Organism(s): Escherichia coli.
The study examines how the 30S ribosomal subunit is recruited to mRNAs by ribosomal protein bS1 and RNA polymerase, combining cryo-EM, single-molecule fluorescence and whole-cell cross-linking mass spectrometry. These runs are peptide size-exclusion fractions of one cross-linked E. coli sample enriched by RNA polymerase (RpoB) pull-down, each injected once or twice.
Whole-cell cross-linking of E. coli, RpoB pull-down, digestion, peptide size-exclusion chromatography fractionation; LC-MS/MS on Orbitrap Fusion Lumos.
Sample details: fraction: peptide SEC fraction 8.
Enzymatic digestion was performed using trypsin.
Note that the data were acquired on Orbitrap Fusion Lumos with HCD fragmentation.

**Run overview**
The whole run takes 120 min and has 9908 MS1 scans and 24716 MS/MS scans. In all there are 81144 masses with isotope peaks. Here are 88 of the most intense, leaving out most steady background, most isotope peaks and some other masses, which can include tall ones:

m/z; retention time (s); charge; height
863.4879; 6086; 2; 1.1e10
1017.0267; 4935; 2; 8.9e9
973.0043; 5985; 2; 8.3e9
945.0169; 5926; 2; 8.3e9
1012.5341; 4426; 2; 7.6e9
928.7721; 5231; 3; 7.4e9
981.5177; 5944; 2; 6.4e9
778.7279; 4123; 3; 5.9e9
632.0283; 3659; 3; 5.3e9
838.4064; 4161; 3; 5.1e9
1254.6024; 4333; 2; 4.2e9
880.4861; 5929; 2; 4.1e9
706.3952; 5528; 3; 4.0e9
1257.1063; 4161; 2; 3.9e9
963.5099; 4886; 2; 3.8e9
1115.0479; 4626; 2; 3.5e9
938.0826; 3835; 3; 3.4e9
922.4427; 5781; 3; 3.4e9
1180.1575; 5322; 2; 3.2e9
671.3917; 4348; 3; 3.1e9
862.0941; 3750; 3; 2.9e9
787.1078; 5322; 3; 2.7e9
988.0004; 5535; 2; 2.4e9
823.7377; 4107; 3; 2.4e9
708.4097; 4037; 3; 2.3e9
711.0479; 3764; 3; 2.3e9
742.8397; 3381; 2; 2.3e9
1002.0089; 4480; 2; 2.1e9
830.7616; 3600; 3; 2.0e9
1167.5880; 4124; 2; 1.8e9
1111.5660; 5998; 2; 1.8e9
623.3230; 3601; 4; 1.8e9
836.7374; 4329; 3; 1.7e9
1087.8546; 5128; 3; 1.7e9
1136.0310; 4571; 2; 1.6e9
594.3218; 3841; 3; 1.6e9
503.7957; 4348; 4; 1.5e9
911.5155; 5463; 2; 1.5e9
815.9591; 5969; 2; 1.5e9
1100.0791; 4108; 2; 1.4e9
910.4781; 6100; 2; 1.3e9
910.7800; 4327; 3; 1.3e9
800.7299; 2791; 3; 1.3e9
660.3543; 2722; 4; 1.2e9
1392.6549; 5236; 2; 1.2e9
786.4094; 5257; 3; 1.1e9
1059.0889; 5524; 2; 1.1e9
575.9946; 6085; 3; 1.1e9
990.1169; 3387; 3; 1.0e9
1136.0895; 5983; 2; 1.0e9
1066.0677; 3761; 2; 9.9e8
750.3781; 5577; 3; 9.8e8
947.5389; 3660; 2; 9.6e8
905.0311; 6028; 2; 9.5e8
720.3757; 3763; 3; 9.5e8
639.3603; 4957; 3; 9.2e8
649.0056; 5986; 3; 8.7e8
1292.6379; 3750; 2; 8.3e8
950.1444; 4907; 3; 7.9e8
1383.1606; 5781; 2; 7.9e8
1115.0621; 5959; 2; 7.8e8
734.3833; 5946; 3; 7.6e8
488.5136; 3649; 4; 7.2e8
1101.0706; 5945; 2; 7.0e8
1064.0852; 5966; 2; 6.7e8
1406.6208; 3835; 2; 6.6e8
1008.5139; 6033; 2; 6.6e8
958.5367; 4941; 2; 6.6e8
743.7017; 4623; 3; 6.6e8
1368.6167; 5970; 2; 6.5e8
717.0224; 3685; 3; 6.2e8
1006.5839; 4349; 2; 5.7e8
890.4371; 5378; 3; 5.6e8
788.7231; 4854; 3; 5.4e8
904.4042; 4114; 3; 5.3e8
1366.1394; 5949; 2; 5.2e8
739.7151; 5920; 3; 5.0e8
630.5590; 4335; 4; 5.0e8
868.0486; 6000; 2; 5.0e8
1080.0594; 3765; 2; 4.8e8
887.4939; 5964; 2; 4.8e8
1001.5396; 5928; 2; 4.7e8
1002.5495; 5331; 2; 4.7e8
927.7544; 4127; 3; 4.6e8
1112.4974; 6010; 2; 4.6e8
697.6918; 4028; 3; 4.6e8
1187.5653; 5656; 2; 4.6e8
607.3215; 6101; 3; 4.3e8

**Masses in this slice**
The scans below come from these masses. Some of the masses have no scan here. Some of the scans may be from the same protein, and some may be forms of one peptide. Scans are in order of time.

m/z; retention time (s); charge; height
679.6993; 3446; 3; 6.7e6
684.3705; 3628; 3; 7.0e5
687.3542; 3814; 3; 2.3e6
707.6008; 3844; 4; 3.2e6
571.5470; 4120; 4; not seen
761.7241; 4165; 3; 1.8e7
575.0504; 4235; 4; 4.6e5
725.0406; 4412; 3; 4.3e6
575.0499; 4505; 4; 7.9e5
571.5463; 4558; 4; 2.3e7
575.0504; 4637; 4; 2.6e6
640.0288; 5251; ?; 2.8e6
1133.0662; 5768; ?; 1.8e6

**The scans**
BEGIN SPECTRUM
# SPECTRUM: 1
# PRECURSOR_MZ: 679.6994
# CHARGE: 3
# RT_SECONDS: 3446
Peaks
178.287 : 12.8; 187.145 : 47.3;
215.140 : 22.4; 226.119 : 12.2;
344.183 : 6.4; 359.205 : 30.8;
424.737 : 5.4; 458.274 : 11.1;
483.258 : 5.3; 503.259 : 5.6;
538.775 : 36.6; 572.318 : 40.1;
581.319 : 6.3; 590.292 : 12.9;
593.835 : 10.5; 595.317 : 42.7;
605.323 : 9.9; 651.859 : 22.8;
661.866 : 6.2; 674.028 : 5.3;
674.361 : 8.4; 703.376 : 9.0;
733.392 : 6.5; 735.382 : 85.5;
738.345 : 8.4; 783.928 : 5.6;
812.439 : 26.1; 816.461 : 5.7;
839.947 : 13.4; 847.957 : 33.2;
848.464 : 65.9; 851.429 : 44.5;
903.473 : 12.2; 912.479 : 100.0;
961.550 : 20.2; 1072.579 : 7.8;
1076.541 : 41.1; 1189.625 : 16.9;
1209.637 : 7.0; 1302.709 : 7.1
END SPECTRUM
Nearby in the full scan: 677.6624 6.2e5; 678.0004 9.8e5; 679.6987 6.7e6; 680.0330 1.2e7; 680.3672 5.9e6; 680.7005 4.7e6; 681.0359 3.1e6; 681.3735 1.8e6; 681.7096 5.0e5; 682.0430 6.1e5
Peaks accounted for:
y3 +PSR	359.205
y4 +V	458.274
y5 +N	572.318
y6 +Y	735.382
y7 +L	848.464
y7 2+	424.737
y8 +I	961.550
y10 2+ +PQ	593.835
b7	738.345
b8 +L	851.429
b10 +PQ	1076.541
b10 2+	538.775
b11 +I	1189.625
b11 2+	595.317
b12 +L	1302.709
b12 2+	651.859
b13 2+ +Y	733.392
b15 2+ +NV	839.947
y9-NH3	1072.579
p-NH3 3+	674.028
int(PQ)	226.119
p-NH3 3+ isotope	674.361
Rank 1: AIAEHTDLPQILYNVPSR, 90%
Probable second peptide in the scan: TIEAGMILHQQLLSGAAER/3 at m/z 680.03, with b2 215.140, b3 344.183, y5 503.259, y6 590.292, y7 703.376, y8 816.461, y11 1209.637

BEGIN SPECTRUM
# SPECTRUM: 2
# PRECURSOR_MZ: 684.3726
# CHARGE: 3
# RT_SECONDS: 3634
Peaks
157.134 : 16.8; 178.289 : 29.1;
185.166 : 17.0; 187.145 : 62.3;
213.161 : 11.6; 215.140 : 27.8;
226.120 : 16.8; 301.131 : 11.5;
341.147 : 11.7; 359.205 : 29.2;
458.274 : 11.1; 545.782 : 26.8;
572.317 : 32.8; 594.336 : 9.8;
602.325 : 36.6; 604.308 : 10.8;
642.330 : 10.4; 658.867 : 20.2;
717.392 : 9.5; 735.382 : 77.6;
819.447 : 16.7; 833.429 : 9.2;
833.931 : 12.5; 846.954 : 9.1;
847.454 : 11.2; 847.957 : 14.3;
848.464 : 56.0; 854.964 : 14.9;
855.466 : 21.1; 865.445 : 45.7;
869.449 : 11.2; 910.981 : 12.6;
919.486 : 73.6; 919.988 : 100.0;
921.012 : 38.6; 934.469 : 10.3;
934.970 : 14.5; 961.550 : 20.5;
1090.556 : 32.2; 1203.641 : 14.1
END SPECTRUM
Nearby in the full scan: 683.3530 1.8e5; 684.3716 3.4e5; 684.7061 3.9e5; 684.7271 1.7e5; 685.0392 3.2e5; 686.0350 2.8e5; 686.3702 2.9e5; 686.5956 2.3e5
Peaks accounted for: no assignments
Rank 1: no peptide assigned

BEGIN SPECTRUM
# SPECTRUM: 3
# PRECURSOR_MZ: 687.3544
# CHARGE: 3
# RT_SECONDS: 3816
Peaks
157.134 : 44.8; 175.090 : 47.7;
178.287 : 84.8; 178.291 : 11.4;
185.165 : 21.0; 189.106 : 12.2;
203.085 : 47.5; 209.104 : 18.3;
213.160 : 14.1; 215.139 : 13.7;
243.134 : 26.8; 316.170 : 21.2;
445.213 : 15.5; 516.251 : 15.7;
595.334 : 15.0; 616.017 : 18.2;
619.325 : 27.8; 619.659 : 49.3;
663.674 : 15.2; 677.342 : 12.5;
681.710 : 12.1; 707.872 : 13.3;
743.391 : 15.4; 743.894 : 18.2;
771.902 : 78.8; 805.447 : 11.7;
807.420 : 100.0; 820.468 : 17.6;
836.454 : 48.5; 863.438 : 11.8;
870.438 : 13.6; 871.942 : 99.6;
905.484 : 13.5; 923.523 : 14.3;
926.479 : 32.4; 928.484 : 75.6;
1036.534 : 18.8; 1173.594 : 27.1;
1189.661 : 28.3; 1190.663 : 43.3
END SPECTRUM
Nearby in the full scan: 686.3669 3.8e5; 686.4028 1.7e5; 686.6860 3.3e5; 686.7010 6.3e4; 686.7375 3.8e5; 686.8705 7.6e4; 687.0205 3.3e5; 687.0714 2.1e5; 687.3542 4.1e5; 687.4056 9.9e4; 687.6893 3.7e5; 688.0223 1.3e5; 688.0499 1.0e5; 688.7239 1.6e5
Peaks accounted for:
y16 2+	926.479
y17 3+ +H	663.674
b2 +AH	209.104
Rank 1: AHLNTLMAEMAALKENFR, 60%
Probable second peptide in the scan: AMIEAGAAAVHFEDQLASVK/3 at m/z 686.69, with b2 203.085, b3 316.170, b4 445.213, b5 516.251, y9 1036.534, y10 1173.594

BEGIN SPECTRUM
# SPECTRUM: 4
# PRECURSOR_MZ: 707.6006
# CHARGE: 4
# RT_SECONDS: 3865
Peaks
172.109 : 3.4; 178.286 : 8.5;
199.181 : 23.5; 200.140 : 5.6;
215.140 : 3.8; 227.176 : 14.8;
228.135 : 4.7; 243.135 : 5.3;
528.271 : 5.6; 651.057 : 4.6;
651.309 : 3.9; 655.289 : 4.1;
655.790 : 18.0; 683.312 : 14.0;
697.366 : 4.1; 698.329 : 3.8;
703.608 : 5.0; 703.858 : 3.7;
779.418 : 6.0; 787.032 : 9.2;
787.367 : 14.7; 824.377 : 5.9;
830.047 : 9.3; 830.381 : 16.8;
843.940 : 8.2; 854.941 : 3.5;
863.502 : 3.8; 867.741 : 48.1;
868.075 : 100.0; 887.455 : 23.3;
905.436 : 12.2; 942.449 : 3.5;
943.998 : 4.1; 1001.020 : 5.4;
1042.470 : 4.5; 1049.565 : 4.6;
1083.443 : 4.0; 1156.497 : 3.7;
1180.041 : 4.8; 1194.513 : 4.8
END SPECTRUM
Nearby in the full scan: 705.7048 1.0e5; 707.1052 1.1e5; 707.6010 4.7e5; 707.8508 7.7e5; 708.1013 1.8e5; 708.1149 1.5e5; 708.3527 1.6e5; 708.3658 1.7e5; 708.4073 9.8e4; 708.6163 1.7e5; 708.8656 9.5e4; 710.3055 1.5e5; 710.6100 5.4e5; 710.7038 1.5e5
Peaks accounted for: no assignments
Rank 1: no reliable match

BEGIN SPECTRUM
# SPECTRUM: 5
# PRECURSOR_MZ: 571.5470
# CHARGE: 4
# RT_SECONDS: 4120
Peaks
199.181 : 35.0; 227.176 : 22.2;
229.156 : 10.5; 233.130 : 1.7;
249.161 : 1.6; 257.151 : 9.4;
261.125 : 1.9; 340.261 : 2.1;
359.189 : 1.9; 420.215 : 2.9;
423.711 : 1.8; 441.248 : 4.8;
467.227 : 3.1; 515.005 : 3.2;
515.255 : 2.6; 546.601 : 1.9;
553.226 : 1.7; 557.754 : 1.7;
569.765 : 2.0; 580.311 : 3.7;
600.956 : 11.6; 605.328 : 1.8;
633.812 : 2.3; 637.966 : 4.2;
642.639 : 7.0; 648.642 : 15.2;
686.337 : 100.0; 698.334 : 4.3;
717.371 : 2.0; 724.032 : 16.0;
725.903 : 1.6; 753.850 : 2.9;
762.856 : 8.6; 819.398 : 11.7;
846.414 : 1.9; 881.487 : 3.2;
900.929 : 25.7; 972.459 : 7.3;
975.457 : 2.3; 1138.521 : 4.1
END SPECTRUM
Peaks accounted for:
y3 +YER	467.227
y4 +L	580.311
y5 +H	717.371
y5 2+	359.189
y6 +E	846.414
y6 2+	423.711
y7 +E	975.457
y8 +Y	1138.521
y8 2+	569.765
y9 2+ +K	633.812
y10 2+ +E	698.334
y11 2+ +E	762.856
y12 2+ +L	819.398
y12 3+	546.601
y13 2+ +Y	900.929
y13 3+	600.956
y14 2+ +E[Methyl]	972.459
y14 3+	648.642
y15 3+ +L	686.337
y15 4+	515.005
y16 3+ +L	724.032
b2 +LL	227.176
b3 +L	340.261
y11-H2O 2+	753.850
a2	199.181
int(LE[Methyl]-CO)	229.156
int(LE[Methyl])	257.151
int(LE[Methyl]Y)	420.215
y15 4+ isotope	515.255
Rank 1: LLLE[Methyl]YLEEKYEEHLYER, 90%

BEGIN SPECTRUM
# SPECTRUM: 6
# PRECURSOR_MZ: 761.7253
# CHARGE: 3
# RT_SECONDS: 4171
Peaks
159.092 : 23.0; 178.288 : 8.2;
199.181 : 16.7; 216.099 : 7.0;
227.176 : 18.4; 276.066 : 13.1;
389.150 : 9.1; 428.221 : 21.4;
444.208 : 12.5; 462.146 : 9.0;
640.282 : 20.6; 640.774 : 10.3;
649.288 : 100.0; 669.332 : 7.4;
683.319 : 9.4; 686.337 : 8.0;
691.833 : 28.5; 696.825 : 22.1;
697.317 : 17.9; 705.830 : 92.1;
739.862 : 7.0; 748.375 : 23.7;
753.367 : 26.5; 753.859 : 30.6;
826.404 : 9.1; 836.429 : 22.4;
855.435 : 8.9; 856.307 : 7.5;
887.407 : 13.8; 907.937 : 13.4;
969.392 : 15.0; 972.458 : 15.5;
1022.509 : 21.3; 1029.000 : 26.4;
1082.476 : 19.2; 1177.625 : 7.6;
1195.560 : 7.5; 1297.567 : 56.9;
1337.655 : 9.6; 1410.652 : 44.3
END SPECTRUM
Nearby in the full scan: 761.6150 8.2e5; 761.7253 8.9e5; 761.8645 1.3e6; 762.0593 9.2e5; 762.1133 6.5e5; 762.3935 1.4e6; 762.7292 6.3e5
Peaks accounted for:
y12 2+	826.404
y13 2+ +Y	907.937
y14 2+ +E	972.458
y15 2+ +L	1029.000
y15 3+	686.337
b2 +LL	227.176
y10-NH3 2+	696.825
a2	199.181
Rank 1: LLLEYLEEKYEE[Methyl]HLYER, 5% / LLLEYLE[Methyl]EKYEEHLYER, 5% / LLLEYLEEKYE[Methyl]EHLYER, 5% / LLLEYLEE[Methyl]KYEEHLYER, 5%
Same sequence; the site is what is uncertain.

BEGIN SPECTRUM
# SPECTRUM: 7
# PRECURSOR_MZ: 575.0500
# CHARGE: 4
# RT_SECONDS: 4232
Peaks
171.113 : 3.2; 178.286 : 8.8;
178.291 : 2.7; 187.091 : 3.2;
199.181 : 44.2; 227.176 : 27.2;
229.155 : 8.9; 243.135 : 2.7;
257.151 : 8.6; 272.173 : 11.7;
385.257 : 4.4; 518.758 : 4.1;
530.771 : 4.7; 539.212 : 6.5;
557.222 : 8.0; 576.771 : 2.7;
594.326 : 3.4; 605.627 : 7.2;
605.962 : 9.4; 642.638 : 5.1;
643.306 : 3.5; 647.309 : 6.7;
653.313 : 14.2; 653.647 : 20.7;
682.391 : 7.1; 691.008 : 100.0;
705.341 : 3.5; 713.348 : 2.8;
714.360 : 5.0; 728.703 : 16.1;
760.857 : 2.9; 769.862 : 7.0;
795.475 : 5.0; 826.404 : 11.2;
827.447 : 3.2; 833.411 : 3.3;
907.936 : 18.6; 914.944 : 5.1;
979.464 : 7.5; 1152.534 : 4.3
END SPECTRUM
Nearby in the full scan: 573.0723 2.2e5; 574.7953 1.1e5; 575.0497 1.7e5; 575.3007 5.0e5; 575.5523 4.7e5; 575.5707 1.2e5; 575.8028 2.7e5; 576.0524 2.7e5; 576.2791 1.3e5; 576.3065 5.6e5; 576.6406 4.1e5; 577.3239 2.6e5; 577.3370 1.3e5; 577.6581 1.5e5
Against scan 5, this peptide measures about 14.01 Da heavier. The peaks in common include scan 5's b2. Shifted by that mass, divided by the ion's charge: that scan's y4 to 594.326, y8 to 1152.534, y8 2+ to 576.771, y10 2+ to 705.341, y11 2+ to 769.862.
Peaks accounted for:
y4	594.326
y8	1152.534
y8 2+	576.771
y10 2+ +EK	705.341
y11 2+ +E	769.862
y12 2+ +L	826.404
y13 2+ +Y	907.936
y13 3+	605.627
y14 2+ +E[Methyl]	979.464
y14 3+	653.313
y15 3+ +L	691.008
y16 3+ +L	728.703
b2 +LL	227.176
y5-NH3	714.360
y11-H2O 2+	760.857
a2	199.181
int(LE[Methyl]-CO)	229.155
int(LE)	243.135
int(LE[Methyl])	257.151
y13 3+ isotope	605.962
y14 3+ isotope	653.647
Rank 1: LLLE[Methyl]YLEEKYEEHLYE[Methyl]R, 80%

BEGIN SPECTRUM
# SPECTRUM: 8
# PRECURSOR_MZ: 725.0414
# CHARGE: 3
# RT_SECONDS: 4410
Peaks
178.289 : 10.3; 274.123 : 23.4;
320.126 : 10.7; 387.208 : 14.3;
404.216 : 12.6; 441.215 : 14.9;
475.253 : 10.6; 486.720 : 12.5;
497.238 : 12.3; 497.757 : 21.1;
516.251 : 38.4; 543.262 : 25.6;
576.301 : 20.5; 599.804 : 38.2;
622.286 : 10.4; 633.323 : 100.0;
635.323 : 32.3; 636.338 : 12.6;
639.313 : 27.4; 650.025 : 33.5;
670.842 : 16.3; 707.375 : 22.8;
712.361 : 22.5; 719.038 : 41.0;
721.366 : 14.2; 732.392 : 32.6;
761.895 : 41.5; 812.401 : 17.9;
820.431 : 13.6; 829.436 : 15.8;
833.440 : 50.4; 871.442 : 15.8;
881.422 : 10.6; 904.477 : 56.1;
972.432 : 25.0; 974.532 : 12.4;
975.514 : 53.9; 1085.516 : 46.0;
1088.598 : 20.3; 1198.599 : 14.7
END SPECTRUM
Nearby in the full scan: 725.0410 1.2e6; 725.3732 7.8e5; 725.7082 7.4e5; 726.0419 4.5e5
Peaks accounted for:
y3 +EQK	404.216
y4 +A	475.253
y5 +T	576.301
y6 +G	633.323
y7 +V	732.392
y8 +T	833.440
y9 +A	904.477
y10 +A	975.514
y11 +L	1088.598
y16 2+	829.436
b2 +IC[Carbamidomethyl]	274.123
b3 +L	387.208
b4 +E	516.251
b7 +PQA	812.401
b8 +C[Carbamidomethyl]	972.432
b9 +L	1085.516
b10 +L	1198.599
y16-H2O 2+	820.431
p-H2O 3+	719.038
Rank 1: IC[Carbamidomethyl]LEPQAC[Carbamidomethyl]LLAATVGTAEQK, 99%

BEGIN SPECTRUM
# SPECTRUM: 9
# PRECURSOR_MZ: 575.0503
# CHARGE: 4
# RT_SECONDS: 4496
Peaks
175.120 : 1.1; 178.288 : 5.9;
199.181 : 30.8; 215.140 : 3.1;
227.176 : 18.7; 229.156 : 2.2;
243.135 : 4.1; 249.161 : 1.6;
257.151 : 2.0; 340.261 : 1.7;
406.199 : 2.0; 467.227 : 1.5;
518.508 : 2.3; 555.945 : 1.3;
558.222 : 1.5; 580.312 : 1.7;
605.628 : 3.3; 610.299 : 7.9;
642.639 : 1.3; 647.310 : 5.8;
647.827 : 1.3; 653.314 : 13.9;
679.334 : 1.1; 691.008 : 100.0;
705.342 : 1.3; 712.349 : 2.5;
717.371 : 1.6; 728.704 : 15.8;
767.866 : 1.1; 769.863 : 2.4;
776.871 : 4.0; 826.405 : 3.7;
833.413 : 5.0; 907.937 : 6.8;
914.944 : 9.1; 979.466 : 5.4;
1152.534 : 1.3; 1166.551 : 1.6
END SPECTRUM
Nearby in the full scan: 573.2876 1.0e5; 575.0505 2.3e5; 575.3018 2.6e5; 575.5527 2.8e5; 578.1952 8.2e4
Relative to scan 5, this peptide measures about 14.01 Da heavier. The peaks in common include that scan's b2, b3, y3, y4 and y5. Shifted by that mass, divided by the ion's charge: that scan's y14 2+ to 979.466, y14 3+ to 653.314, y15 3+ to 691.008, y15 4+ to 518.508, y16 3+ to 728.704.
Peaks accounted for:
y1 +R	175.120
y3 +YE	467.227
y4 +L	580.312
y5 +H	717.371
y8 +YE[Methyl]E[Methyl]	1166.551
y9 2+ +K	647.827
y10 2+ +E	712.349
y11 2+ +E	776.871
y12 2+ +L	833.413
y12 3+	555.945
y13 2+ +Y	914.944
y13 3+	610.299
y14 2+ +E	979.466
y14 3+	653.314
y15 3+ +L	691.008
y15 4+	518.508
y16 3+ +L	728.704
b2 +LL	227.176
b3 +L	340.261
y11-H2O 2+	767.866
a2	199.181
int(LE-CO)	215.140
int(LE)	243.135
int(LEY)	406.199
Rank 1: LLLEYLEEKYE[Methyl]E[Methyl]HLYER, 55% / LLLEYLEEK[Methyl]YE[Methyl]EHLYER, 5% / LLLEYLEEK[Methyl]YEE[Methyl]HLYER, 5%
Same sequence; the site is what is uncertain.

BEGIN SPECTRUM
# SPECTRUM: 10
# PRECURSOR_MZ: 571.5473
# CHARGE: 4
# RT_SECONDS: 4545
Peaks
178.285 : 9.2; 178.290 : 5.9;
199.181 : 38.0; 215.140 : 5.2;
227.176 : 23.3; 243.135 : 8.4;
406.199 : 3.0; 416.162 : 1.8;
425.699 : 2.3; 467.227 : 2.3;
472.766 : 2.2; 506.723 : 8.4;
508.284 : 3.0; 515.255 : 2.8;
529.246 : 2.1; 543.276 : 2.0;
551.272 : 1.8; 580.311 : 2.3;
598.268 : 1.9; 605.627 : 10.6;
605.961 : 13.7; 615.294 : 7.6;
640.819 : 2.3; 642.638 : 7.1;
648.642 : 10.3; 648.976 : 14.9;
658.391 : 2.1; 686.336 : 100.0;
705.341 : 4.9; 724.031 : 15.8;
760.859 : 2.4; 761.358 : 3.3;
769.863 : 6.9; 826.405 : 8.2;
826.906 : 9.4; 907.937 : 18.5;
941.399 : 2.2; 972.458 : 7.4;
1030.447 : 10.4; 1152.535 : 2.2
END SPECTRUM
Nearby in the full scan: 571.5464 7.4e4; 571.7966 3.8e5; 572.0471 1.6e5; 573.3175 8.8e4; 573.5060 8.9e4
Peaks accounted for:
y3 +YER	467.227
y4 +L	580.311
y8	1152.535
y9 2+ +K	640.819
y10 2+ +E	705.341
y11 2+ +E	769.863
y12 2+ +L	826.405
y12 3+	551.272
y13 2+ +Y	907.937
y13 3+	605.627
y14 2+ +E	972.458
y14 3+	648.642
y15 3+ +L	686.336
y16 3+ +L	724.031
y16 4+	543.276
b2 +LL	227.176
y11-H2O 2+	760.859
a2	199.181
int(LE-CO)	215.140
int(LE)	243.135
int(LEY)	406.199
y13 3+ isotope	605.961
y14 3+ isotope	648.976
y11-H2O 2+ isotope	761.358
y12 2+ isotope	826.906
Rank 1: LLLEYLEEKYE[Methyl]EHLYER, 45% / LLLEYLEEKYEE[Methyl]HLYER, 45%
Same sequence; the site is what is uncertain.

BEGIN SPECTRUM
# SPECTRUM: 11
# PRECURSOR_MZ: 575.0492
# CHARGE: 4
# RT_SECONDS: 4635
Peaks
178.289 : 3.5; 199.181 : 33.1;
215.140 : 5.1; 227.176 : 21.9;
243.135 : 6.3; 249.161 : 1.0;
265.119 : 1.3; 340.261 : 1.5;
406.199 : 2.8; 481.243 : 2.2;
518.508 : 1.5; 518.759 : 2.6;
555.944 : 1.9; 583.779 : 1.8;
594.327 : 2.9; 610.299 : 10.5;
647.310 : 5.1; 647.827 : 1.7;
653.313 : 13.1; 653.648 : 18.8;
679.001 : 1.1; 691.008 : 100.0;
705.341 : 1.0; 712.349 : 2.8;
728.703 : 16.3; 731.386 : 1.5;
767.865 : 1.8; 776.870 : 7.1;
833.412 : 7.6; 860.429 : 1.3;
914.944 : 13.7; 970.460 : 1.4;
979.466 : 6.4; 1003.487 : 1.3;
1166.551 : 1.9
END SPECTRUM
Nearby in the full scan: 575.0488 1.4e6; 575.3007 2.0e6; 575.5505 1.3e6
Against scan 5, this peptide measures about 14.01 Da heavier. Shared peaks include that scan's b2 and b3. Moved by the same mass, divided by the ion's charge: scan 5's y3 to 481.243, y4 to 594.327, y5 to 731.386, y6 to 860.429, y14 2+ to 979.466.
Peaks accounted for:
y3 +YE[Methyl]R	481.243
y4 +L	594.327
y5 +H	731.386
y6 +E	860.429
y7 +E[Methyl]	1003.487
y8 +Y	1166.551
y8 2+	583.779
y9 2+ +K	647.827
y10 2+ +E	712.349
y11 2+ +E	776.870
y12 2+ +L	833.412
y12 3+	555.944
y13 2+ +Y	914.944
y13 3+	610.299
y14 2+ +E	979.466
y14 3+	653.313
y15 3+ +L	691.008
y15 4+	518.508
y16 3+ +L	728.703
b2 +LL	227.176
b3 +L	340.261
y11-H2O 2+	767.865
y14-H2O 2+	970.460
a2	199.181
int(LE-CO)	215.140
int(LE)	243.135
int(LEY)	406.199
y15 4+ isotope	518.759
y14 3+ isotope	653.648
Rank 1: LLLEYLEEKYE[Methyl]EHLYE[Methyl]R, 80% / LLLEYLEEKYEE[Methyl]HLYE[Methyl]R, 5%
Same sequence; the site is what is uncertain.

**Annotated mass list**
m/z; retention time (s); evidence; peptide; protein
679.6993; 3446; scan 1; AIAEHTDLPQILYNVPSR; dapA
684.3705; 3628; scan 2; no label; -
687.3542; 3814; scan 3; AHLNTLMAEMAALKENFR (uncertain); yieP, if the peptide is right
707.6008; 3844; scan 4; no label; -
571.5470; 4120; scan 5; LLLE[Methyl]YLEEKYEEHLYER; Glutathione S-transferase class-mu 26 kDa isozyme (P08515)
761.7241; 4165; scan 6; LLLEYLEEKYEE[Methyl]HLYER (only a guess); Glutathione S-transferase class-mu 26 kDa isozyme (P08515), if the peptide is right
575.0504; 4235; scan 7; LLLE[Methyl]YLEEKYEEHLYE[Methyl]R (uncertain); Glutathione S-transferase class-mu 26 kDa isozyme (P08515), if the peptide is right
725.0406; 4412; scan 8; IC[Carbamidomethyl]LEPQAC[Carbamidomethyl]LLAATVGTAEQK; yieP
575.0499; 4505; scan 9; LLLEYLEEKYE[Methyl]E[Methyl]HLYER (uncertain); Glutathione S-transferase class-mu 26 kDa isozyme (P08515), if the peptide is right
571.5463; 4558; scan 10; LLLEYLEEKYE[Methyl]EHLYER (site uncertain); Glutathione S-transferase class-mu 26 kDa isozyme (P08515)
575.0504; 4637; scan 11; LLLEYLEEKYE[Methyl]EHLYE[Methyl]R (site uncertain); Glutathione S-transferase class-mu 26 kDa isozyme (P08515)
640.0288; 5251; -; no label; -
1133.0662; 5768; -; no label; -